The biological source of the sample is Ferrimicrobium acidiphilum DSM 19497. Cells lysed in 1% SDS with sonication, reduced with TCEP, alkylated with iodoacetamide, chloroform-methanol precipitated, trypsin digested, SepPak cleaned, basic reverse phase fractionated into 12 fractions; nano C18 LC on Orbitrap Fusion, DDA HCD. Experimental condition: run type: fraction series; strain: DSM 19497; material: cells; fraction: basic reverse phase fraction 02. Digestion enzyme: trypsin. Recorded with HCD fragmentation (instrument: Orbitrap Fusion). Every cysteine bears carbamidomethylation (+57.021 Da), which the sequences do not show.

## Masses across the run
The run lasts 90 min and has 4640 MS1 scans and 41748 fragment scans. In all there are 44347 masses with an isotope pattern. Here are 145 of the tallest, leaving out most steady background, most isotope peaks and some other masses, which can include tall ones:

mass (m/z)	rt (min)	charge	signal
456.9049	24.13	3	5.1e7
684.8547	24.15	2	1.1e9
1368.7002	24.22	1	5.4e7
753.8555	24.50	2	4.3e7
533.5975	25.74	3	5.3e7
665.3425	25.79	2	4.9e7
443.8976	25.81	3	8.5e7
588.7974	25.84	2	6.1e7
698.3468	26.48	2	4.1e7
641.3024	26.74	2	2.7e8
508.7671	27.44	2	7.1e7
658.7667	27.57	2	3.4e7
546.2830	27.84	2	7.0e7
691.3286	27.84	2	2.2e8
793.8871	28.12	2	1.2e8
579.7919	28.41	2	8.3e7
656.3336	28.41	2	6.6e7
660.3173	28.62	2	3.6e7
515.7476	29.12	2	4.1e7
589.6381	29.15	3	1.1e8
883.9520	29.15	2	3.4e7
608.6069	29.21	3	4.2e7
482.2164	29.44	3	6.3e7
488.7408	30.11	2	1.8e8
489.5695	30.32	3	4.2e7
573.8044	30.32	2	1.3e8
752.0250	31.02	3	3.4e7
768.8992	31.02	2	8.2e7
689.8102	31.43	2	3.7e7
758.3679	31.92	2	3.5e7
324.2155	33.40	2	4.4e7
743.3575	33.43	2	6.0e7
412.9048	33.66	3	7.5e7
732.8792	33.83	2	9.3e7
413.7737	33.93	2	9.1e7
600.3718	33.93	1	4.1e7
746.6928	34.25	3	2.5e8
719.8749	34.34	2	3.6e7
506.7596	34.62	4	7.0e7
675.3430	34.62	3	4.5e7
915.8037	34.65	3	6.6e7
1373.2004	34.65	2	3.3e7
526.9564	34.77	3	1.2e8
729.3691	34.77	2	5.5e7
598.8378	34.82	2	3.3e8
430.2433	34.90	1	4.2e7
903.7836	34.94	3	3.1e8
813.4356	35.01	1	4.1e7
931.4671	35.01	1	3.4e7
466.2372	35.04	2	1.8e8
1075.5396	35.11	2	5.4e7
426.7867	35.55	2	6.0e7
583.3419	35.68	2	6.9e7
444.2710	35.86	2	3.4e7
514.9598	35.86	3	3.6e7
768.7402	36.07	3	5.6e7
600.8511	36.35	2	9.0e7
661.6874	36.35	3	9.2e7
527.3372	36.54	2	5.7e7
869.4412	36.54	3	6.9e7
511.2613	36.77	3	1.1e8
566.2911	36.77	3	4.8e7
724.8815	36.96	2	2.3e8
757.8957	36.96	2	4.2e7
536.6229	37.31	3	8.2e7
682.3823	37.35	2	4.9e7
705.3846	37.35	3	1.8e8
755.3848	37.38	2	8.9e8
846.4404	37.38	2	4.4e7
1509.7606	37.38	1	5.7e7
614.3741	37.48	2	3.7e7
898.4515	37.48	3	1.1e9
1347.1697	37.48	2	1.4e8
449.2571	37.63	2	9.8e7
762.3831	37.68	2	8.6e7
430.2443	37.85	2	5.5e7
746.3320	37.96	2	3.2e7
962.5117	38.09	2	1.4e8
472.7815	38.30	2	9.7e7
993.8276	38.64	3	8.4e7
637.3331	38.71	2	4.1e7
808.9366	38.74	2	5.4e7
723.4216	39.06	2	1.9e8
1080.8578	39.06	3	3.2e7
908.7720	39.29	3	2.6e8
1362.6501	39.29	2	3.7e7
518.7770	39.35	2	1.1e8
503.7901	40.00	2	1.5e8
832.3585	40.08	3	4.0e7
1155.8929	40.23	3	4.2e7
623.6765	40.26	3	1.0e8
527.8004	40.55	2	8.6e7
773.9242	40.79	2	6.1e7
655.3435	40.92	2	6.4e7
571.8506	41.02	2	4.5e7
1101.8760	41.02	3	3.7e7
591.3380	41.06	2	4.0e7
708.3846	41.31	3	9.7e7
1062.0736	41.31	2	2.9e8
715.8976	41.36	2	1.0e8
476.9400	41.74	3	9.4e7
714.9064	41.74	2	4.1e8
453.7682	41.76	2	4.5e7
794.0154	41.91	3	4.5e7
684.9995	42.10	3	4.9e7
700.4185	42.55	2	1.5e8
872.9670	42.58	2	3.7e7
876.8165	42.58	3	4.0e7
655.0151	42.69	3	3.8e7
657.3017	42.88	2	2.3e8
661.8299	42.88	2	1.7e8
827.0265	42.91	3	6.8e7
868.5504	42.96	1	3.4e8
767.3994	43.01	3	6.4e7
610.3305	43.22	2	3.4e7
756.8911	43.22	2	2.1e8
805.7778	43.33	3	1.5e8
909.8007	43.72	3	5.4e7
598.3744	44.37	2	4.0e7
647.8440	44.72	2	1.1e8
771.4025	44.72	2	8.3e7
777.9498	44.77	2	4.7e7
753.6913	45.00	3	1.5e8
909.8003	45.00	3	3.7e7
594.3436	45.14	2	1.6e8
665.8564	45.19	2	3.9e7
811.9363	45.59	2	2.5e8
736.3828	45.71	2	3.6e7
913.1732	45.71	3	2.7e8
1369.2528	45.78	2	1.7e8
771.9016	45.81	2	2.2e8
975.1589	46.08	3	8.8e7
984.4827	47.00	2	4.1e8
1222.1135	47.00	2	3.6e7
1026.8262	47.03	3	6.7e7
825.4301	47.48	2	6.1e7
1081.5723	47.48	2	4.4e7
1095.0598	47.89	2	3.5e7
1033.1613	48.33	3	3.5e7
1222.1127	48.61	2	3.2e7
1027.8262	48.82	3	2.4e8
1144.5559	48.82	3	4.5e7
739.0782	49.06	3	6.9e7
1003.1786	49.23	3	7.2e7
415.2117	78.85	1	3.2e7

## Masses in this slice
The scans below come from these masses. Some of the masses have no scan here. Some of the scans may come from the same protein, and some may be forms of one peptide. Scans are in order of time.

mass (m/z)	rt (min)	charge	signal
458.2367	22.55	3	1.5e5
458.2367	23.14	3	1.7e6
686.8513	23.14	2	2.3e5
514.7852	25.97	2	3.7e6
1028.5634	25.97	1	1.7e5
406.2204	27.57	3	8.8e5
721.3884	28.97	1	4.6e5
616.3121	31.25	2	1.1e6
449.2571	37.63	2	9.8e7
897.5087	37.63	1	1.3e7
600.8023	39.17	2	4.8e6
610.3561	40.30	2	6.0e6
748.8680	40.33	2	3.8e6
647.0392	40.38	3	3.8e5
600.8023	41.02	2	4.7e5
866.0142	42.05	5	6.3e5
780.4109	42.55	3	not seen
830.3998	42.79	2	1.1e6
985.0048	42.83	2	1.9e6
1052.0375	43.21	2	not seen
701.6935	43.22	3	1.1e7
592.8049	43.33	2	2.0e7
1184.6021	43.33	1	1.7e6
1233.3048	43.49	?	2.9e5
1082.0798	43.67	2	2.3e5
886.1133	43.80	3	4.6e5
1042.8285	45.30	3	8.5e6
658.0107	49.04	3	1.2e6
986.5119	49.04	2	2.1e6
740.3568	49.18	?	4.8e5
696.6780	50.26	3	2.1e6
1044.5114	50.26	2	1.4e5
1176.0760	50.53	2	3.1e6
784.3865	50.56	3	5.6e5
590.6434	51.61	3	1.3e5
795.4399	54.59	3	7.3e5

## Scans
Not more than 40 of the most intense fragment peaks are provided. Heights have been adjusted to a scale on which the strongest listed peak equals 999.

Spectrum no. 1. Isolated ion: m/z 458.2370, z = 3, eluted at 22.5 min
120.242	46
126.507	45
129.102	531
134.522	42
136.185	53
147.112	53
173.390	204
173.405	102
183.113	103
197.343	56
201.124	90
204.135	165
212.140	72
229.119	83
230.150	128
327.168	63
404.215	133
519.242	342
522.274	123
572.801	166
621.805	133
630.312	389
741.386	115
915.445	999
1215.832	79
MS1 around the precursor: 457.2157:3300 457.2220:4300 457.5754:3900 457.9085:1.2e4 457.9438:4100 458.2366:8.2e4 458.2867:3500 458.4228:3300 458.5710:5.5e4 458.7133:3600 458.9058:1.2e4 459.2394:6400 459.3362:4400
Candidate sequences:
- LDTKPGEIN[+0.9840]AEGK	0.99
Protein: Lipoprotein (FEAC_11300, A0A0D8FY41)
Peak identities: 129.102 [y1-H2O]; 147.112 [y1]; 201.124 [a2]; 204.135 [y2]; 212.140 [internal TK-H2O]; 229.119 [b2]; 230.150 [internal TK]; 404.215 [y4]; 519.242 [y5]; 522.274 [y10^2]; 572.801 [y11^2]; 630.312 [y12^2]; 741.386 [b7]; 915.445 [y9]

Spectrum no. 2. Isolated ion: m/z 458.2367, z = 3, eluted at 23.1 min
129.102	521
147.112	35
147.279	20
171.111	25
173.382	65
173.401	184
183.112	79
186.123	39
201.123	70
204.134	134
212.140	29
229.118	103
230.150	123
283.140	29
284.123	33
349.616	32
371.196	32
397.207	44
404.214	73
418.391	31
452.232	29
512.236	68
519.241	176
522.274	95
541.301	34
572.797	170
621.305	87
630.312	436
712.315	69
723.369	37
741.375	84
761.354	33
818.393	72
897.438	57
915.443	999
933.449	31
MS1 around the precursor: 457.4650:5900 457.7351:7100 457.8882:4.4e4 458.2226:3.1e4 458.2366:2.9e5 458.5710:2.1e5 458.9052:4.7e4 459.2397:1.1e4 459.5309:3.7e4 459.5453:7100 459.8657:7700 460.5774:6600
The same precursor as scan 1. Shared peaks include that scan's y1, y2, y4, y5, y9, y10^2, y11^2 and y12^2.
Candidate sequences:
- LDTKPGEIN[+0.9840]AEGK	0.99
Protein: Lipoprotein (FEAC_11300, A0A0D8FY41)
Peak identities: 129.102 [y1-H2O]; 147.112 [y1]; 186.123 [y2-H2O]; 201.123 [a2]; 204.134 [y2]; 212.140 [internal TK-H2O]; 229.118 [b2]; 230.150 [internal TK]; 284.123 [internal PGE]; 371.196 [b7^2]; 397.207 [internal PGEI]; 404.214 [y4]; 452.232 [prec-H2O^3]; 512.236 [internal PGEIN[+0.9840]]; 519.241 [y5]; 522.274 [y10^2]; 572.797 [y11^2]; 621.305 [y12-H2O^2]; 630.312 [y12^2]; 723.369 [b7-H2O]; 741.375 [b7]; 761.354 [y7]; 818.393 [y8]; 897.438 [y9-H2O]; 915.443 [y9]

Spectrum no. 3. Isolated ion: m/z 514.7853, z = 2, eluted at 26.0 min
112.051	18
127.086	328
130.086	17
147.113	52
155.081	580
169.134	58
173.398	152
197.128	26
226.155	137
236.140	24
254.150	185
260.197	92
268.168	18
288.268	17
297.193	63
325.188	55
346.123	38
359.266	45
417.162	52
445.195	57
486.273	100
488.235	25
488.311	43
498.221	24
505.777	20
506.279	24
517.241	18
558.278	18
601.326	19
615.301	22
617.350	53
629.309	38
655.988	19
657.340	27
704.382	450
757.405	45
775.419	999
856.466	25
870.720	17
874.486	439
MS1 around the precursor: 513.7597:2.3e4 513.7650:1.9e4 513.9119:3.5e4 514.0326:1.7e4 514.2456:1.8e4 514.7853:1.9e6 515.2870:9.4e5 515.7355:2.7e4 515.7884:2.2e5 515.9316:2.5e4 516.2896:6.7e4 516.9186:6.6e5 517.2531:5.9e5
Candidate sequences:
- GPVASQ[+0.9840]EVIK	0.99
Protein: Potassium-transporting ATPase potassium-binding subunit (kdpA2, A0A0D8FVZ9)
Peak identities: 127.086 [a2]; 130.086 [y1-NH3]; 147.113 [y1]; 155.081 [b2]; 169.134 [internal PV-CO]; 197.128 [internal PV]; 226.155 [a3]; 236.140 [b3-H2O]; 254.150 [b3]; 260.197 [y2]; 268.168 [internal PVA]; 297.193 [a4]; 325.188 [b4]; 346.123 [internal SQ[+0.9840]E]; 359.266 [y3]; 417.162 [internal ASQ[+0.9840]E]; 445.195 [internal SQ[+0.9840]EV]; 486.273 [y9^2]; 488.311 [y4]; 505.777 [prec-H2O^2]; 506.279 [prec-H2O^2+i]; 617.350 [y5]; 704.382 [y6]; 757.405 [y7-H2O]; 775.419 [y7]; 874.486 [y8]

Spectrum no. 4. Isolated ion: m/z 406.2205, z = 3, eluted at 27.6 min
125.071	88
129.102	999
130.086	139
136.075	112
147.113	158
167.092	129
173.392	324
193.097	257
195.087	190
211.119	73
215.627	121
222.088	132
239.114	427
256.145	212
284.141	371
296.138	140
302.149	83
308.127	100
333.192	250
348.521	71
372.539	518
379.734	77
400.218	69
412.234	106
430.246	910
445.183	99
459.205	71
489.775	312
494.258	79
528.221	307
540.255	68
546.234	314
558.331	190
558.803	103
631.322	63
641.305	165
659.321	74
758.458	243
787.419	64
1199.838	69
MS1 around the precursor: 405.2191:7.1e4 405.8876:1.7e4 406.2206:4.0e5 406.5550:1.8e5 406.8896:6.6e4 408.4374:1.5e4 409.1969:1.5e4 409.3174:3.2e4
Candidate sequences:
- THGYSIKPWK	0.99
Protein: Bacterial extracellular solute-binding protein (FEAC_15970, A0A0D8FTR0)
Peak identities: 129.102 [y1-H2O]; 130.086 [y1-NH3]; 136.075 [Imm-Y]; 147.113 [y1]; 167.092 [internal HG-CO]; 195.087 [internal HG]; 211.119 [a2]; 215.627 [y3^2]; 239.114 [b2]; 256.145 [internal PW-CO]; 284.141 [internal PW]; 296.138 [b3]; 308.127 [internal GYS]; 333.192 [y2]; 372.539 [y9^3]; 379.734 [y6^2]; 400.218 [prec-H2O^3]; 412.234 [y3-H2O]; 430.246 [y3]; 445.183 [internal HGYS]; 459.205 [b4]; 489.775 [y8^2]; 528.221 [b5-H2O]; 546.234 [b5]; 558.331 [y4]; 631.322 [a6]; 641.305 [b6-H2O]; 659.321 [b6]; 758.458 [y6]; 787.419 [b7]

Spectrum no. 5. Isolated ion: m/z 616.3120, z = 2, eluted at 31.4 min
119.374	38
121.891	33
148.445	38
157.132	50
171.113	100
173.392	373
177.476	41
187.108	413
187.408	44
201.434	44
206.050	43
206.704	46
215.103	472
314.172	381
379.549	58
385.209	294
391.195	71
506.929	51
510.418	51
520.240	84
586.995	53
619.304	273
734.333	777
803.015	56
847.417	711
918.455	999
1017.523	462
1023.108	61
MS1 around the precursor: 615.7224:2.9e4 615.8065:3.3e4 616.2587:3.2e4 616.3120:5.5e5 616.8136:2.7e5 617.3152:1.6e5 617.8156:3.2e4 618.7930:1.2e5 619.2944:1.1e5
Candidate sequences:
- DVVAIDVESER	0.99
Protein: 2-oxoisovalerate dehydrogenase subunit alpha (bkdA, A0A0D8FVA3)
Peak identities: 171.113 [internal VA]; 187.108 [a2]; 215.103 [b2]; 314.172 [b3]; 385.209 [b4]; 391.195 [y3]; 520.240 [y4]; 619.304 [y5]; 734.333 [y6]; 847.417 [y7]; 918.455 [y8]; 1017.523 [y9]

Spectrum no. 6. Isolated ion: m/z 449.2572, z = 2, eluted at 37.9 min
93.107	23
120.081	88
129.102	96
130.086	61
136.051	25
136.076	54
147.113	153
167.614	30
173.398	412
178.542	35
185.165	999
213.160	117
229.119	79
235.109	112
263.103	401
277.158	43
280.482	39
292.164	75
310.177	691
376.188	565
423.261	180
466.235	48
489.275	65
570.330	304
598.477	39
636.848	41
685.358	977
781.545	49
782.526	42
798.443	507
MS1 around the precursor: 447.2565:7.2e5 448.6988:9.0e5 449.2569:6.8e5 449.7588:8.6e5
Candidate sequences:
- VIDFLYK	0.99
Protein: Bacterial extracellular solute-binding protein (FEAC_15970, A0A0D8FTR0)
Peak identities: 120.081 [Imm-F]; 129.102 [y1-H2O]; 130.086 [y1-NH3]; 136.076 [Imm-Y]; 147.113 [y1]; 185.165 [a2]; 213.160 [b2]; 229.119 [internal ID]; 235.109 [internal DF-CO]; 263.103 [internal DF]; 277.158 [y4-NH3^2]; 292.164 [y2-H2O]; 310.177 [y2]; 376.188 [internal IDF]; 423.261 [y3]; 489.275 [internal IDFL]; 570.330 [y4]; 685.358 [y5]; 798.443 [y6]

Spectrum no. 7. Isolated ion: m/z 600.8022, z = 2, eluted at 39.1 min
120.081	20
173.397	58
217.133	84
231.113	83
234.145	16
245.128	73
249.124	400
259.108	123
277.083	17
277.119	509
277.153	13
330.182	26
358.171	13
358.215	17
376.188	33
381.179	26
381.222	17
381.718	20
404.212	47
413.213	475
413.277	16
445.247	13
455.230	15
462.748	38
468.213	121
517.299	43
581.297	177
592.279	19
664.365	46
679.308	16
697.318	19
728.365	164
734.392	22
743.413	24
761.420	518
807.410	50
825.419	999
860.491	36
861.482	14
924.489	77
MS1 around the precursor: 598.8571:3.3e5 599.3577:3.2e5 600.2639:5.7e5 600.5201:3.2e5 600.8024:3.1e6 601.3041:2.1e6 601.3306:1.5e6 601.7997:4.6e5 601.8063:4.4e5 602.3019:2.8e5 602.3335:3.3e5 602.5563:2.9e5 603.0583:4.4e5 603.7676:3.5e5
Candidate sequences:
- EFVPFLSM[+15.9949]SK	0.99
Protein: Acyl-CoA dehydrogenase (mmgC3, A0A0D8FUZ2)
Peak identities: 120.081 [Imm-F]; 217.133 [internal PF-CO]; 234.145 [y2]; 245.128 [internal PF]; 249.124 [a2]; 259.108 [b2-H2O]; 277.119 [b2]; 358.215 [internal PFL]; 376.188 [b3]; 381.179 [y3]; 404.212 [y7-H2O^2]; 413.213 [y7^2]; 445.247 [internal PFLS]; 455.230 [b4-H2O]; 462.748 [y8^2]; 468.213 [y4]; 517.299 [y5-CH4SO]; 581.297 [y5]; 592.279 [internal PFLSM[+15.9949]]; 664.365 [y6-CH4SO]; 679.308 [internal PFLSM[+15.9949]S]; 728.365 [y6]; 761.420 [y7-CH4SO]; 807.410 [y7-H2O]; 825.419 [y7]; 860.491 [y8-CH4SO]; 924.489 [y8]

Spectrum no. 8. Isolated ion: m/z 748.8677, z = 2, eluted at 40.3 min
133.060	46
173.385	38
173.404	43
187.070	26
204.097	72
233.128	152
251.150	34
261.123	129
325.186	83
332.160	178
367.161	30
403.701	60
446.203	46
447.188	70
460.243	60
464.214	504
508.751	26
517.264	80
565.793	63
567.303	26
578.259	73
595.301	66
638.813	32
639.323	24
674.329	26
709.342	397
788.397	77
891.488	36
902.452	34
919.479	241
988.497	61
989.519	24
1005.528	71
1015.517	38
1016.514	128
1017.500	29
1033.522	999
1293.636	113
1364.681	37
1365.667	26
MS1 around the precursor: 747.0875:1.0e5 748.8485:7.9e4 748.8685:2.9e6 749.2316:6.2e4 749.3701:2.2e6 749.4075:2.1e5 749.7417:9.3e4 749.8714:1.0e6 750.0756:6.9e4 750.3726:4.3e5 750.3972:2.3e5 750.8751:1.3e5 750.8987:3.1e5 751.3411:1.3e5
Candidate sequences:
- HLTGWNPLNPYAN	0.99
Protein: Bacterial extracellular solute-binding protein (FEAC_15970, A0A0D8FTR0)
Peak identities: 133.060 [y1]; 187.070 [y2-NH3]; 204.097 [y2]; 233.128 [internal PY-CO]; 251.150 [b2]; 261.123 [internal PY]; 325.186 [internal NPL]; 332.160 [internal PYA]; 367.161 [y3]; 403.701 [b7^2]; 446.203 [y4-H2O]; 447.188 [y4-NH3]; 460.243 [b8^2]; 464.214 [y4]; 508.751 [b9-NH3^2]; 517.264 [b9^2]; 565.793 [b10^2]; 567.303 [a5]; 578.259 [y5]; 595.301 [b5]; 638.813 [b11-NH3^2]; 674.329 [b12-NH3^2]; 709.342 [b6]; 788.397 [y7]; 891.488 [a8]; 919.479 [b8]; 1005.528 [a9]; 1015.517 [b9-H2O]; 1033.522 [b9]; 1293.636 [b11]; 1364.681 [b12]

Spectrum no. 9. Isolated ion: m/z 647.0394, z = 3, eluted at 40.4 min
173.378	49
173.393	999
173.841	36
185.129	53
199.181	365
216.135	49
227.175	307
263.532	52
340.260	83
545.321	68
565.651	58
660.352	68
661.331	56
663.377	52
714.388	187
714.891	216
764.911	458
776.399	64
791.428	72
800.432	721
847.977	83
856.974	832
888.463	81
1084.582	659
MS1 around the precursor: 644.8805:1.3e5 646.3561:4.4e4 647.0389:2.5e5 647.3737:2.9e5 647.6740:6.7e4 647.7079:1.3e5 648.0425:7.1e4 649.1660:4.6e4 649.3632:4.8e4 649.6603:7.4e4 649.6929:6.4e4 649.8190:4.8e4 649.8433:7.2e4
Candidate sequences:
- LIIATGASKPVIDDAWIR	0.90
Protein: Alanine dehydrogenase (ala, A0A0D8FUM8)
Peak identities: 185.129 [internal IA]; 199.181 [a2]; 216.135 [internal SK]; 227.175 [b2]; 340.260 [b3]; 545.321 [y4]; 660.352 [y5]; 714.388 [y13^2]; 714.891 [y13^2+i]; 764.911 [y14^2]; 791.428 [y15-H2O^2]; 800.432 [y15^2]; 856.974 [y16^2]; 888.463 [y7]; 1084.582 [y9]

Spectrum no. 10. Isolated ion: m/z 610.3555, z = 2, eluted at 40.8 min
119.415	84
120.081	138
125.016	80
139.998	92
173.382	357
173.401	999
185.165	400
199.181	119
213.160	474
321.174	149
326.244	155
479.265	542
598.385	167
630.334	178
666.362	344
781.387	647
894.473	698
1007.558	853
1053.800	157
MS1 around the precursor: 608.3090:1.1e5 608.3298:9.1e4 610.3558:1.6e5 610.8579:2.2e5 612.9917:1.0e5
Candidate sequences:
- VILLDYGITGR	0.90
Protein: ABC1 atypical kinase-like domain-containing protein (ubiB1, A0A0D8FSK2)
Peak identities: 185.165 [a2]; 213.160 [b2]; 326.244 [b3]; 666.362 [y6]; 781.387 [y7]; 894.473 [y8]; 1007.558 [y9]

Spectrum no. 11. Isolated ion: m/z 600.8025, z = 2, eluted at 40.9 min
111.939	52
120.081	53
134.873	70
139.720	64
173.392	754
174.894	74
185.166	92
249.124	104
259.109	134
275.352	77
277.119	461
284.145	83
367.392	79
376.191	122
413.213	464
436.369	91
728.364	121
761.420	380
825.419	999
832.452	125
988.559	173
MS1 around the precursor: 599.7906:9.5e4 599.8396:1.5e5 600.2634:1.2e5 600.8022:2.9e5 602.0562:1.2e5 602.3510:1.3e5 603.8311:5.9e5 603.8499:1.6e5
Same precursor as scan 7, but 2 min later. Shared peaks include scan 7's b2, b3, y6, y7 and y7^2.
Candidate sequences:
- EFVPFLSM[+15.9949]SK	0.90
Protein: Acyl-CoA dehydrogenase (mmgC3, A0A0D8FUZ2)
Peak identities: 120.081 [Imm-F]; 249.124 [a2]; 259.109 [b2-H2O]; 277.119 [b2]; 376.191 [b3]; 413.213 [y7^2]; 728.364 [y6]; 761.420 [y7-CH4SO]; 825.419 [y7]

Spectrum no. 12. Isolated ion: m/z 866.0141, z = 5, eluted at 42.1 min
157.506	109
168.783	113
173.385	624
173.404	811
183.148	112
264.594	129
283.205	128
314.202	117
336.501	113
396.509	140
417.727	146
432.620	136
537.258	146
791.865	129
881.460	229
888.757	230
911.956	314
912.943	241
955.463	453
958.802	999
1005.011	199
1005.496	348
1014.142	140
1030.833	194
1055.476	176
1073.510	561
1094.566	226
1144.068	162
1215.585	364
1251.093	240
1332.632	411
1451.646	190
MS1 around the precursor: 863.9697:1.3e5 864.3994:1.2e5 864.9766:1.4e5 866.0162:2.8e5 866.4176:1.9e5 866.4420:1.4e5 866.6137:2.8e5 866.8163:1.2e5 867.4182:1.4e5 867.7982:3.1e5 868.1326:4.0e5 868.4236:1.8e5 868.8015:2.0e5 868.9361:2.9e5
Candidate sequences:
- TTLHGFGMLDYGSAPIYAGSNYVSPQ[+0.9840]LHHDPYPYSVAAAR selected as M+1	0.90
Protein: Bacterial extracellular solute-binding protein (FEAC_15970, A0A0D8FTR0)
Peak identities: 417.727 [y8^2]; 537.258 [b10^2]; 888.757 [y24^3]; 911.956 [y16^2]; 912.943 [b17^2]; 955.463 [y17^2]; 958.802 [y26^3]; 1005.011 [y18^2]; 1073.510 [b10]; 1094.566 [y10]; 1215.585 [y22^2]; 1251.093 [y23^2]; 1332.632 [y24^2]; 1451.646 [b14]

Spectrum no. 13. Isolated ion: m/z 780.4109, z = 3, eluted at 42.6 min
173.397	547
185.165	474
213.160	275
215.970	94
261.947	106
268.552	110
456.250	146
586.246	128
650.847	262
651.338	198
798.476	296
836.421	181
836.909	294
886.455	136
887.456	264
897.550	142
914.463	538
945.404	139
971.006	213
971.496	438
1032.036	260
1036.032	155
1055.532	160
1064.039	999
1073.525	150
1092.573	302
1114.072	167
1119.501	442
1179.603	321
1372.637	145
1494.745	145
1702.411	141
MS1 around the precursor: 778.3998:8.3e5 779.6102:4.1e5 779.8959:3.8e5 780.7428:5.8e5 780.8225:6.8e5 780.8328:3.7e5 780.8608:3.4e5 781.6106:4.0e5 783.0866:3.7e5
Candidate sequences:
- LVGELGVLSVADIKETYETM[+15.9949]R	0.90
Protein: 2-oxoisovalerate dehydrogenase subunit alpha (bkdA, A0A0D8FVA3)
Peak identities: 185.165 [a2]; 213.160 [b2]; 836.421 [y14^2]; 914.463 [y16^2]; 945.404 [y7]; 971.006 [y17^2]; 1032.036 [y19-CH4SO^2]; 1055.532 [y19-NH3^2]; 1064.039 [y19^2]; 1372.637 [y11]; 1494.745 [y13-CH4SO]

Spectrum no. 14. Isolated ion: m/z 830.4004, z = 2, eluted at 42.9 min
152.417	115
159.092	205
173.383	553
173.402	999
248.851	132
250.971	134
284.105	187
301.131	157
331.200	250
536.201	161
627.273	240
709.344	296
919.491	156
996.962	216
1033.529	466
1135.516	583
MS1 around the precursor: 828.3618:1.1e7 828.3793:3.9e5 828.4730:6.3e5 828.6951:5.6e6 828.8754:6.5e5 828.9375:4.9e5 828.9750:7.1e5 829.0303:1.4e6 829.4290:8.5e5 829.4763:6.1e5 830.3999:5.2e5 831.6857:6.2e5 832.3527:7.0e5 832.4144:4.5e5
Compared with scan 8, this peptide measures about 163.07 Da heavier. Shared peaks include scan 8's b6, b8 and b9. Shifted by that mass: that scan's y4 to 627.273 (y5 here).
Candidate sequences:
- HLTGWNPLNPYANY	0.60
Protein: Bacterial extracellular solute-binding protein (FEAC_15970, A0A0D8FTR0), if the peptide is right
Peak identities: 159.092 [Imm-W]; 627.273 [y5]; 709.344 [b6]; 919.491 [b8]; 1033.529 [b9]

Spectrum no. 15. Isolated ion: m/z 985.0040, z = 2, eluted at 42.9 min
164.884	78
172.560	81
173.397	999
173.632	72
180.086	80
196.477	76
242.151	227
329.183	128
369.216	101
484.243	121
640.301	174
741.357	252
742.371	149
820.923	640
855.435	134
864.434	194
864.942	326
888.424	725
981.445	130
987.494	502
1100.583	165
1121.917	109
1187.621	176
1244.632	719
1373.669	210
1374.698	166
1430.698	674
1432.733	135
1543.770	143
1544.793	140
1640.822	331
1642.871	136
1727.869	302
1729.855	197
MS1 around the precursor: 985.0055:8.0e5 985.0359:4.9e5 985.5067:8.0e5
Candidate sequences:
- LQSPLGEGSLVFTSGSFSR	0.99
Protein: Alanine dehydrogenase (ala, A0A0D8FUM8)
Peak identities: 242.151 [b2]; 329.183 [b3]; 640.301 [y6]; 741.357 [y7]; 820.923 [y16^2]; 855.435 [y17-H2O^2]; 864.434 [y17^2]; 864.942 [y17^2+i]; 888.424 [y8]; 987.494 [y9]; 1100.583 [y10]; 1187.621 [y11]; 1244.632 [y12]; 1373.669 [y13]; 1430.698 [y14]; 1543.770 [y15]; 1640.822 [y16]; 1727.869 [y17]

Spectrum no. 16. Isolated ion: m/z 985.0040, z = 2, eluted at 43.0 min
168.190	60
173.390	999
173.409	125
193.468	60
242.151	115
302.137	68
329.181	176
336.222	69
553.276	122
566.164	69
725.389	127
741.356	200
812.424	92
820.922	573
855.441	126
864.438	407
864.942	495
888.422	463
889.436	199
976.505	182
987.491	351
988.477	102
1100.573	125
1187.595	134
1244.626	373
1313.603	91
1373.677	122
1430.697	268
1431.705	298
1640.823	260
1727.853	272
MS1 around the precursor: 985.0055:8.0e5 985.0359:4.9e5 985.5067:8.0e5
The same precursor as scan 15 and at about the same time. Shared peaks include that scan's y11, y12, y13, y14, y16, y16^2, y17 and y17^2.
Candidate sequences:
- LQSPLGEGSLVFTSGSFSR	0.99
Protein: Alanine dehydrogenase (ala, A0A0D8FUM8)
Peak identities: 242.151 [b2]; 329.181 [b3]; 553.276 [y5]; 725.389 [b7]; 741.356 [y7]; 820.922 [y16^2]; 855.441 [y17-H2O^2]; 864.438 [y17^2]; 864.942 [y17^2+i]; 888.422 [y8]; 976.505 [prec-NH3^2]; 987.491 [y9]; 1100.573 [y10]; 1187.595 [y11]; 1244.626 [y12]; 1373.677 [y13]; 1430.697 [y14]; 1431.705 [y14+i]; 1640.823 [y16]; 1727.853 [y17]

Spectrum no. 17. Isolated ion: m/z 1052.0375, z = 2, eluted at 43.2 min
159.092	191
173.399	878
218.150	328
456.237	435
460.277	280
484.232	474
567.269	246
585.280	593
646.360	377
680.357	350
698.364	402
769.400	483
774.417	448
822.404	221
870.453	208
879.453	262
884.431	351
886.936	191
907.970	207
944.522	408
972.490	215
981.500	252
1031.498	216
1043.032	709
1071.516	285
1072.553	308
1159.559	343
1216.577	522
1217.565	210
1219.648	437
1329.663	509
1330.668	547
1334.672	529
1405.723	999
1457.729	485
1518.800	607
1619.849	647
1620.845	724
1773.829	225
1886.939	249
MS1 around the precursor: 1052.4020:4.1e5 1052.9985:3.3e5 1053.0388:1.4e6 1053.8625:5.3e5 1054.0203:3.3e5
Candidate sequences:
- AAFGHTIADFQGIQWEIAK	0.99
Protein: Acyl-CoA dehydrogenase (mmgC3, A0A0D8FUZ2)
Peak identities: 159.092 [Imm-W]; 218.150 [y2]; 456.237 [a5]; 460.277 [y4]; 484.232 [b5]; 567.269 [b6-H2O]; 585.280 [b6]; 646.360 [y5]; 680.357 [b7-H2O]; 698.364 [b7]; 769.400 [b8]; 774.417 [y6]; 822.404 [b15^2]; 884.431 [b9]; 944.522 [y8]; 972.490 [y17-NH3^2]; 1031.498 [b10]; 1043.032 [prec-H2O^2]; 1159.559 [b11]; 1216.577 [b12]; 1219.648 [y10]; 1329.663 [b13]; 1330.668 [b13+i]; 1334.672 [y11]; 1405.723 [y12]; 1457.729 [b14]; 1518.800 [y13]; 1619.849 [y14]; 1620.845 [y14+i]

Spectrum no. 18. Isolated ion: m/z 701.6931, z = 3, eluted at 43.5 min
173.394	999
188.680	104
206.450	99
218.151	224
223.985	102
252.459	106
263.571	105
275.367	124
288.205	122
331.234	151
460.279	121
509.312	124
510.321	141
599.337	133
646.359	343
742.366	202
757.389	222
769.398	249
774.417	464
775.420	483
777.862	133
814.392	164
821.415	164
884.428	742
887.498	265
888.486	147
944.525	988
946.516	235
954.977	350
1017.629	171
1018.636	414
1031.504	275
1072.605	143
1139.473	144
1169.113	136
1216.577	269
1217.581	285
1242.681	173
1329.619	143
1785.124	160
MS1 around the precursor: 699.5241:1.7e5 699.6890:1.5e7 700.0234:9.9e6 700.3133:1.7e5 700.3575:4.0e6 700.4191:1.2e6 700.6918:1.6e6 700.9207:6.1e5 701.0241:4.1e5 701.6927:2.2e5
Same neutral mass as scan 17, at another charge and at about the same time. Recurring here: that scan's b9, b10, b12, y2, y4, y5, y6 and y8.
Candidate sequences:
- AAFGHTIADFQGIQWEIAK	0.99
Protein: Acyl-CoA dehydrogenase (mmgC3, A0A0D8FUZ2)
Peak identities: 218.151 [y2]; 331.234 [y3]; 460.279 [y4]; 646.359 [y5]; 757.389 [y6-NH3]; 769.398 [b8]; 774.417 [y6]; 884.428 [b9]; 887.498 [y7]; 944.525 [y8]; 1031.504 [b10]; 1216.577 [b12]; 1217.581 [b12+i]

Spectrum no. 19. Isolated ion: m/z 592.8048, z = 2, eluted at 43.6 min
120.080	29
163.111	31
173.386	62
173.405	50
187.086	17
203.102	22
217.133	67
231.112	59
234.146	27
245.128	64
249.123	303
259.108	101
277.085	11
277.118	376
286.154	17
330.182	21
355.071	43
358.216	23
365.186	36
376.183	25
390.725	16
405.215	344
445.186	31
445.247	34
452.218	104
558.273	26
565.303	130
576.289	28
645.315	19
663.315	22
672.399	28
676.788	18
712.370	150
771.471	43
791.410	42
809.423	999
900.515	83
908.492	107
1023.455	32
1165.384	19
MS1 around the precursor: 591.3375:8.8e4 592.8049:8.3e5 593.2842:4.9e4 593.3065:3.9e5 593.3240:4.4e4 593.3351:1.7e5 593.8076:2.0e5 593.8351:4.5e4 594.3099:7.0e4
Against scan 7, the neutral mass is about 15.99 Da lighter. The peaks in common include scan 7's b2, b3 and y2. Shifted by that mass: scan 7's y3 to 365.186, y4 to 452.218, y5 to 565.303, y6 to 712.370, y7 to 809.423.
Candidate sequences:
- EFVPFLSMSK	0.99
Protein: Acyl-CoA dehydrogenase (mmgC3, A0A0D8FUZ2)
Peak identities: 120.080 [Imm-F]; 217.133 [internal PF-CO]; 234.146 [y2]; 245.128 [internal PF]; 249.123 [a2]; 259.108 [b2-H2O]; 277.118 [b2]; 365.186 [y3]; 376.183 [b3]; 405.215 [y7^2]; 445.247 [internal PFLS]; 452.218 [y4]; 565.303 [y5]; 576.289 [internal PFLSM]; 663.315 [internal PFLSMS]; 712.370 [y6]; 791.410 [y7-H2O]; 809.423 [y7]; 908.492 [y8]

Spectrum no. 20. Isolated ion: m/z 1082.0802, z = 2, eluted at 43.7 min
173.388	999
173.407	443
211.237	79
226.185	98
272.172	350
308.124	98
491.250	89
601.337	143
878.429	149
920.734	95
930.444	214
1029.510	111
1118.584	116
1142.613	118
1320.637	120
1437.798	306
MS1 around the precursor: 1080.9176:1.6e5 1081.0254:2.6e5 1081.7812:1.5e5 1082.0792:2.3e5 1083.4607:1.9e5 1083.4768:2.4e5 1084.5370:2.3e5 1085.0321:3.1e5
Candidate sequences:
- LLANADQPVVLVGNVSWDPR	0.90
Protein: ATP-dependent zinc metalloprotease FtsH (ftsH2, A0A0D8FQF6)
Peak identities: 272.172 [y2]; 930.444 [y8]; 1029.510 [y9]; 1142.613 [y10]; 1437.798 [y13]

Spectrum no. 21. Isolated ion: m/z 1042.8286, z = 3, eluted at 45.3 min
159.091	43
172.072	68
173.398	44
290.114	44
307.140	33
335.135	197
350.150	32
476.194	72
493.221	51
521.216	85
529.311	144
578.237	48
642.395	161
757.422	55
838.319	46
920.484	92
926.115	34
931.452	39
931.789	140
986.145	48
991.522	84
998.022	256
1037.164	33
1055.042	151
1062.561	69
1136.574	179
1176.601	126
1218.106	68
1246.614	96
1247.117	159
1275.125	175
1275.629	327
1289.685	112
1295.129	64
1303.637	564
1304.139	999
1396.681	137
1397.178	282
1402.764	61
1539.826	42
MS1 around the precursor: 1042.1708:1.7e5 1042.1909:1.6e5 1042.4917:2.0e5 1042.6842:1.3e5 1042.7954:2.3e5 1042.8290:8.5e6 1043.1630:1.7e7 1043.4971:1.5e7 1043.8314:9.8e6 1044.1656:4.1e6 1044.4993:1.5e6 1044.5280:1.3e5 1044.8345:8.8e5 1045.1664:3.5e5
Candidate sequences:
- GNYWGGGYYNPTEQHLLNAAYDLPGLSR	0.99
Protein: Bacterial extracellular solute-binding protein (FEAC_15970, A0A0D8FTR0)
Peak identities: 159.091 [Imm-W]; 172.072 [b2]; 307.140 [a3]; 335.135 [b3]; 350.150 [internal YW]; 493.221 [a4]; 521.216 [b4]; 529.311 [y5]; 578.237 [b5]; 642.395 [y6]; 757.422 [y7]; 838.319 [b8-NH3]; 920.484 [y8]; 931.452 [y25^3]; 991.522 [y9]; 998.022 [y18^2]; 1055.042 [y19^2]; 1062.561 [y10]; 1136.574 [y20^2]; 1176.601 [y11]; 1218.106 [y21^2]; 1246.614 [y22^2]; 1247.117 [y22^2+i]; 1275.125 [y23^2]; 1275.629 [y23^2+i]; 1289.685 [y12]; 1295.129 [y24-NH3^2]; 1303.637 [y24^2]; 1304.139 [y24^2+i]; 1396.681 [y25^2]; 1397.178 [y25^2+i]; 1402.764 [y13]; 1539.826 [y14]

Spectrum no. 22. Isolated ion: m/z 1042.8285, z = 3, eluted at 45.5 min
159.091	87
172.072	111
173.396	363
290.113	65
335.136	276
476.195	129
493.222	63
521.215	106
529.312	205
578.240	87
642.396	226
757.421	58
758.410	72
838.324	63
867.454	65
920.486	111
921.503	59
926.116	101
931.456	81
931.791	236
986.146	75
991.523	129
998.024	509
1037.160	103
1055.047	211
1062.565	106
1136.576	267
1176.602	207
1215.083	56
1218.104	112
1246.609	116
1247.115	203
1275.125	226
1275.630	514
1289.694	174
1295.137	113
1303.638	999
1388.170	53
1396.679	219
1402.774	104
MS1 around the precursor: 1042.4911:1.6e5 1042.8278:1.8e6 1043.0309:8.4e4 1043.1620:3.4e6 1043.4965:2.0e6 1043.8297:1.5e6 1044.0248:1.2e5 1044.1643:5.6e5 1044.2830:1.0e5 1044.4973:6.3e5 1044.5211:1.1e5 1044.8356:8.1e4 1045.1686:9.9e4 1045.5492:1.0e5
Same precursor as scan 21 and at about the same time. Shared peaks include that scan's y19^2, y20^2, y21^2, y22^2, y23^2, y24^2, y25^2 and y25^3.
Candidate sequences:
- GNYWGGGYYNPTEQHLLNAAYDLPGLSR	0.99
Protein: Bacterial extracellular solute-binding protein (FEAC_15970, A0A0D8FTR0)
Peak identities: 159.091 [Imm-W]; 172.072 [b2]; 335.136 [b3]; 493.222 [a4]; 521.215 [b4]; 529.312 [y5]; 578.240 [b5]; 642.396 [y6]; 757.421 [y7]; 838.324 [b8-NH3]; 920.486 [y8]; 931.456 [y25^3]; 931.791 [y25^3+i]; 991.523 [y9]; 998.024 [y18^2]; 1037.160 [prec-NH3^3]; 1055.047 [y19^2]; 1062.565 [y10]; 1136.576 [y20^2]; 1176.602 [y11]; 1218.104 [y21^2]; 1246.609 [y22^2]; 1247.115 [y22^2+i]; 1275.125 [y23^2]; 1275.630 [y23^2+i]; 1289.694 [y12]; 1295.137 [y24-NH3^2]; 1303.638 [y24^2]; 1388.170 [y25-NH3^2]; 1396.679 [y25^2]; 1402.774 [y13]

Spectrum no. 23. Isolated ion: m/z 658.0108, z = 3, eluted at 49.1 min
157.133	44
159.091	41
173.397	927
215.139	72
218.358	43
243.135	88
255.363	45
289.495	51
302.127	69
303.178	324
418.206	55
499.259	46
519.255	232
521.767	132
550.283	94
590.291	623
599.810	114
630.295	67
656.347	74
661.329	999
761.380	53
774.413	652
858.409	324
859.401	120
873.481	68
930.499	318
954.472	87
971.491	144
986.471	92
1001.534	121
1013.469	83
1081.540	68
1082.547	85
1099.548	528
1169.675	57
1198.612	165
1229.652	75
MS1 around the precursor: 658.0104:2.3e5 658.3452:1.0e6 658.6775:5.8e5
Candidate sequences:
- LEAANMLDIAGVLAATDQR	0.99
Protein: ABC1 atypical kinase-like domain-containing protein (ubiB1, A0A0D8FSK2)
Peak identities: 215.139 [a2]; 243.135 [b2]; 303.178 [y2]; 418.206 [y3]; 499.259 [b5]; 519.255 [y4]; 590.291 [y5]; 630.295 [b6]; 661.329 [y6]; 774.413 [y7]; 858.409 [b8]; 873.481 [y8]; 930.499 [y9]; 954.472 [b9-NH3]; 971.491 [b9]; 1001.534 [y10]; 1081.540 [b11-H2O]; 1082.547 [b11-H2O+i]; 1099.548 [b11]; 1198.612 [b12]; 1229.652 [y12]

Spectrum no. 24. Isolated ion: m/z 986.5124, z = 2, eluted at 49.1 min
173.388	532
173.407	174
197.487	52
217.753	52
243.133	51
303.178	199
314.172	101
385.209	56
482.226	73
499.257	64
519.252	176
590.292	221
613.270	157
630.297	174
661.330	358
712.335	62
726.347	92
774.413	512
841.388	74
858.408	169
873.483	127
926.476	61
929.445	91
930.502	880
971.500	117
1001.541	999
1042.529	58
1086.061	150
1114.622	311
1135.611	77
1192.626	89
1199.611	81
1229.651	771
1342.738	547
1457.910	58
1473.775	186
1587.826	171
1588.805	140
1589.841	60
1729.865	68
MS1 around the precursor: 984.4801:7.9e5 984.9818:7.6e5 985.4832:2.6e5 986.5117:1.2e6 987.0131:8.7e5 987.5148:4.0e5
The same neutral mass as scan 23, in a different charge state and at about the same time. The peaks in common include that scan's y4, y5, y6, y7, y8, y9, y10 and y12.
Candidate sequences:
- LEAANMLDIAGVLAATDQR	0.99
Protein: ABC1 atypical kinase-like domain-containing protein (ubiB1, A0A0D8FSK2)
Peak identities: 243.133 [b2]; 303.178 [y2]; 314.172 [b3]; 385.209 [b4]; 482.226 [b5-NH3]; 499.257 [b5]; 519.252 [y4]; 590.292 [y5]; 613.270 [b6-NH3]; 630.297 [b6]; 661.330 [y6]; 726.347 [b7-NH3]; 774.413 [y7]; 841.388 [b8-NH3]; 858.408 [b8]; 873.483 [y8]; 930.502 [y9]; 971.500 [b9]; 1001.541 [y10]; 1042.529 [b10]; 1114.622 [y11]; 1229.651 [y12]; 1342.738 [y13]; 1473.775 [y14]; 1587.826 [y15]

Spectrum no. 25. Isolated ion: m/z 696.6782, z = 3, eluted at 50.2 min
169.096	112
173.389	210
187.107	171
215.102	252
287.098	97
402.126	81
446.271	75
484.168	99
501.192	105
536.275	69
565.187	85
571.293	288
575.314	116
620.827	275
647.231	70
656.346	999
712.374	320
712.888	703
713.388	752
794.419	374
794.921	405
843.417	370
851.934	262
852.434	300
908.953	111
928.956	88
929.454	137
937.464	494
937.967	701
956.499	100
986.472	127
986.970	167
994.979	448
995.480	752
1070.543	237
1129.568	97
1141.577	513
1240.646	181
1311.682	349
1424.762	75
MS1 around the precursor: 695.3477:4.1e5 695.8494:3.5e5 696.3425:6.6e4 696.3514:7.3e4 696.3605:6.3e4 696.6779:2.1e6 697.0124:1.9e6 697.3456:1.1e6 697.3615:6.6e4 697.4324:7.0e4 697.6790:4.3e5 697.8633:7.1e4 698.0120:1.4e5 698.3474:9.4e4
Candidate sequences:
- VDGNDYIAVANLMHELTGR	0.99
Protein: 2-oxoisovalerate dehydrogenase subunit alpha (bkdA, A0A0D8FVA3)
Peak identities: 187.107 [a2]; 215.102 [b2]; 287.098 [internal DGN]; 402.126 [internal DGND]; 446.271 [y4]; 484.168 [b5-NH3]; 501.192 [b5]; 571.293 [y10^2]; 575.314 [y5]; 620.827 [y11^2]; 647.231 [b6-NH3]; 656.346 [y12^2]; 712.374 [y6]; 712.888 [y13^2]; 713.388 [y13^2+i]; 794.419 [y14^2]; 794.921 [y14^2+i]; 843.417 [y7]; 851.934 [y15^2]; 852.434 [y15^2+i]; 908.953 [y16^2]; 937.464 [y17^2]; 937.967 [y17^2+i]; 956.499 [y8]; 986.472 [y18-NH3^2]; 986.970 [y18-NH3^2+i]; 994.979 [y18^2]; 995.480 [y18^2+i]; 1070.543 [y9]; 1141.577 [y10]; 1240.646 [y11]; 1311.682 [y12]; 1424.762 [y13]

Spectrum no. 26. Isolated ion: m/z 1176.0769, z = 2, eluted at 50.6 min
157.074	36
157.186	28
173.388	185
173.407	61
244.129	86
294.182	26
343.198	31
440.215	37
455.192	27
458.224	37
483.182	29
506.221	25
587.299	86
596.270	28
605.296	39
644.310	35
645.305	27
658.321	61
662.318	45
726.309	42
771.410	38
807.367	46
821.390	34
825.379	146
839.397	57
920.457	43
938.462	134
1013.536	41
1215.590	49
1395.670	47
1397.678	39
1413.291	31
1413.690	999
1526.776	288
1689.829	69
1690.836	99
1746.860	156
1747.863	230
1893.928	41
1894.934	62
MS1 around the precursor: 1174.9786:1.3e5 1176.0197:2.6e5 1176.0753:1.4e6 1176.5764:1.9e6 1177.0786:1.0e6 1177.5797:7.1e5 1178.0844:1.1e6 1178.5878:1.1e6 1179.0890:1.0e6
Candidate sequences:
- SGVVDFGYLPTSDLQ[+0.9840]LSNYFK	0.95
Protein: Bacterial extracellular solute-binding protein (FEAC_15970, A0A0D8FTR0)
Peak identities: 244.129 [b3]; 294.182 [y2]; 343.198 [b4]; 440.215 [b5-H2O]; 458.224 [b5]; 605.296 [b6]; 644.310 [b7-H2O]; 658.321 [y5]; 662.318 [b7]; 771.410 [y6]; 807.367 [b8-H2O]; 825.379 [b8]; 920.457 [b9-H2O]; 938.462 [b9]; 1013.536 [y8]; 1215.590 [y10]; 1395.670 [y12-H2O]; 1413.690 [y12]; 1526.776 [y13]; 1689.829 [y14]; 1690.836 [y14+i]; 1746.860 [y15]; 1747.863 [y15+i]; 1893.928 [y16]; 1894.934 [y16+i]

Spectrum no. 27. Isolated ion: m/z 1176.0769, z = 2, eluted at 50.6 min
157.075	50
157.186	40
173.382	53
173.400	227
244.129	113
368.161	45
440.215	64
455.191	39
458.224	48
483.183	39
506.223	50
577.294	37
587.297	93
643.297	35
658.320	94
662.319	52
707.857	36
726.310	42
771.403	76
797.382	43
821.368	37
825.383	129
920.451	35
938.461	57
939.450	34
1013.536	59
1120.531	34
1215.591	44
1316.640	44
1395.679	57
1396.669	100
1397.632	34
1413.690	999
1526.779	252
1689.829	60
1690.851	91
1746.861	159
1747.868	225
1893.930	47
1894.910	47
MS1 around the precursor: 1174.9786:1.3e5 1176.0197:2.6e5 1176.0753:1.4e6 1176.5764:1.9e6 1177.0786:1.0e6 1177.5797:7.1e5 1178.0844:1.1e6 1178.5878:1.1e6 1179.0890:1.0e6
Same precursor as scan 26 and at about the same time. Shared peaks include that scan's y6, y8, y10, y12, y13, y14, y15 and y16.
Candidate sequences:
- SGVVDFGYLPTSDLQ[+0.9840]LSNYFK	0.95
Protein: Bacterial extracellular solute-binding protein (FEAC_15970, A0A0D8FTR0)
Peak identities: 244.129 [b3]; 368.161 [internal FGY]; 440.215 [b5-H2O]; 458.224 [b5]; 643.297 [internal PTSDLQ[+0.9840]]; 658.320 [y5]; 662.319 [b7]; 771.403 [y6]; 797.382 [a8]; 825.383 [b8]; 920.451 [b9-H2O]; 938.461 [b9]; 1013.536 [y8]; 1215.591 [y10]; 1316.640 [y11]; 1395.679 [y12-H2O]; 1396.669 [y12-NH3]; 1413.690 [y12]; 1526.779 [y13]; 1689.829 [y14]; 1746.861 [y15]; 1747.868 [y15+i]; 1893.930 [y16]; 1894.910 [b18]

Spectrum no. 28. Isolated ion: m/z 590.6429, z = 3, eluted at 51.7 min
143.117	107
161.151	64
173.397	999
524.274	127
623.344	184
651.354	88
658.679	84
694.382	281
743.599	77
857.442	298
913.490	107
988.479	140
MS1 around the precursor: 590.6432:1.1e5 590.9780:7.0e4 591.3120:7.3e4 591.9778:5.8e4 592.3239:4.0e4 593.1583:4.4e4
Candidate sequences:
- GLGLAEGALMYAVN[+0.9840]YVK	0.85
Protein: Acyl-CoA dehydrogenase (mmgC3, A0A0D8FUZ2)
Peak identities: 143.117 [a2]; 524.274 [y4]; 623.344 [y5]; 651.354 [b8-H2O]; 694.382 [y6]; 857.442 [y7]; 913.490 [b10]; 988.479 [y8]

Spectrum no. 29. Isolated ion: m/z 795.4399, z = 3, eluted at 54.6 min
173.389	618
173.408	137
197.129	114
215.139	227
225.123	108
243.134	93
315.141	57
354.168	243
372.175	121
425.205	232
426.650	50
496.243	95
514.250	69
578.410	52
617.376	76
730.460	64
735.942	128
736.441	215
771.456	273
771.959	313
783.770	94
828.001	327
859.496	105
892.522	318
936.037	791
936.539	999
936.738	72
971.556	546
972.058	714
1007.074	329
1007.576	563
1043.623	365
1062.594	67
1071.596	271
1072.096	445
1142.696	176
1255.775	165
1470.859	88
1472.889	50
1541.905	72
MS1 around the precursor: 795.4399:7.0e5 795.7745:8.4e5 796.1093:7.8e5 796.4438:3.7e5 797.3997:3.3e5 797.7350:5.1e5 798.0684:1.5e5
Candidate sequences:
- ELEAASELASQLVALEINLSKR	0.99
Protein: Large ribosomal subunit protein bL9 (rplI, A0A0D8FVP4)
Peak identities: 215.139 [a2]; 225.123 [b2-H2O]; 243.134 [b2]; 354.168 [b3-H2O]; 372.175 [b3]; 425.205 [b4-H2O]; 496.243 [b5-H2O]; 514.250 [b5]; 617.376 [y5]; 730.460 [y6]; 735.942 [y13^2]; 736.441 [y13^2+i]; 771.456 [y14^2]; 771.959 [y14^2+i]; 828.001 [y15^2]; 859.496 [y7]; 892.522 [y16^2]; 936.037 [y17^2]; 936.539 [y17^2+i]; 971.556 [y18^2]; 972.058 [y18^2+i]; 1007.074 [y19^2]; 1007.576 [y19^2+i]; 1043.623 [y9]; 1062.594 [y20-H2O^2]; 1071.596 [y20^2]; 1072.096 [y20^2+i]; 1142.696 [y10]; 1255.775 [y11]; 1470.859 [y13]; 1541.905 [y14]

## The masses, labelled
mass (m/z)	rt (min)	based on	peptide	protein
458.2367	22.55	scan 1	LDTKPGEIN[+0.9840]AEGK	Lipoprotein (A0A0D8FY41)
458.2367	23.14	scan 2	LDTKPGEIN[+0.9840]AEGK	Lipoprotein (A0A0D8FY41)
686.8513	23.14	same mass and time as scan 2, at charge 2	LDTKPGEIN[+0.9840]AEGK	Lipoprotein (A0A0D8FY41)
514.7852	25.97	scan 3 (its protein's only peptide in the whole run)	GPVASQ[+0.9840]EVIK	kdpA2 (rests on one peptide)
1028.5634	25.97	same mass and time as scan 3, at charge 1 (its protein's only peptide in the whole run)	GPVASQ[+0.9840]EVIK	kdpA2 (rests on one peptide)
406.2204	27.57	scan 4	THGYSIKPWK	Bacterial extracellular solute-binding protein (A0A0D8FTR0)
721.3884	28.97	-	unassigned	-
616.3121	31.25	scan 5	DVVAIDVESER	bkdA
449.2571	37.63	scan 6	VIDFLYK	Bacterial extracellular solute-binding protein (A0A0D8FTR0)
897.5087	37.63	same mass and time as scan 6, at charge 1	VIDFLYK	Bacterial extracellular solute-binding protein (A0A0D8FTR0)
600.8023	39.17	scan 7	EFVPFLSM[+15.9949]SK	mmgC3
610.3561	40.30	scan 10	VILLDYGITGR	ubiB1
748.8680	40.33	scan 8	HLTGWNPLNPYAN	Bacterial extracellular solute-binding protein (A0A0D8FTR0)
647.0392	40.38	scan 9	LIIATGASKPVIDDAWIR	ala
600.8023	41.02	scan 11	EFVPFLSM[+15.9949]SK	mmgC3
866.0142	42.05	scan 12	TTLHGFGMLDYGSAPIYAGSNYVSPQ[+0.9840]LHHDPYPYSVAAAR selected as M+1	Bacterial extracellular solute-binding protein (A0A0D8FTR0)
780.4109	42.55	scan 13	LVGELGVLSVADIKETYETM[+15.9949]R	bkdA
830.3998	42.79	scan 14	HLTGWNPLNPYANY (uncertain)	Bacterial extracellular solute-binding protein (A0A0D8FTR0), if the peptide is right
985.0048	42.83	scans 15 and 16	LQSPLGEGSLVFTSGSFSR	ala
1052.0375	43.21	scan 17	AAFGHTIADFQGIQWEIAK	mmgC3
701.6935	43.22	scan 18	AAFGHTIADFQGIQWEIAK	mmgC3
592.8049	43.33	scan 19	EFVPFLSMSK	mmgC3
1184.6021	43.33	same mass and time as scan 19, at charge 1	EFVPFLSMSK	mmgC3
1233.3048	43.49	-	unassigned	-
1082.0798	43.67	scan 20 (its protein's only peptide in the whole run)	LLANADQPVVLVGNVSWDPR	ftsH2 (rests on one peptide)
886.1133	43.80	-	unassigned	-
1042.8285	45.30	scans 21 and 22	GNYWGGGYYNPTEQHLLNAAYDLPGLSR	Bacterial extracellular solute-binding protein (A0A0D8FTR0)
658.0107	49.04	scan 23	LEAANMLDIAGVLAATDQR	ubiB1
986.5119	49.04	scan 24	LEAANMLDIAGVLAATDQR	ubiB1
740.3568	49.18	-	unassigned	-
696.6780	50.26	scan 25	VDGNDYIAVANLMHELTGR	bkdA
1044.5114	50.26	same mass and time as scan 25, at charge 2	VDGNDYIAVANLMHELTGR	bkdA
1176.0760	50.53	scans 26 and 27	SGVVDFGYLPTSDLQ[+0.9840]LSNYFK	Bacterial extracellular solute-binding protein (A0A0D8FTR0)
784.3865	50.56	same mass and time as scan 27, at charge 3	SGVVDFGYLPTSDLQ[+0.9840]LSNYFK	Bacterial extracellular solute-binding protein (A0A0D8FTR0)
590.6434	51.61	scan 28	GLGLAEGALMYAVN[+0.9840]YVK	mmgC3
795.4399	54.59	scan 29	ELEAASELASQLVALEINLSKR	rplI

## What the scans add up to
- Scans 4, 6, 8, 12, 21, 22, 26 and 27: 6 peptides of Bacterial extracellular solute-binding protein (FEAC_15970, A0A0D8FTR0). These scans cover residues 254-260, 329-359, 399-438, 558-585 and 615-627 of its 637 residues. Scan 14 may belong here too.
- Scans 5, 13 and 25: 3 peptides of 2-oxoisovalerate dehydrogenase subunit alpha (bkdA, A0A0D8FVA3). These scans cover residues 20-40, 219-237 and 298-308 of its 356 residues.
- Scans 7, 11, 17, 18, 19 and 28: 3 peptides of Acyl-CoA dehydrogenase (mmgC3, A0A0D8FUZ2). These scans cover residues 253-269, 272-290 and 317-326 of its 391 residues.
- Scans 9, 15 and 16: 2 peptides of Alanine dehydrogenase (ala, A0A0D8FUM8). These scans cover residues 42-60 and 188-205 of its 309 residues.
- Scans 10, 23 and 24: 2 peptides of ABC1 atypical kinase-like domain-containing protein (ubiB1, A0A0D8FSK2). These scans cover residues 253-271 and 349-359 of its 542 residues.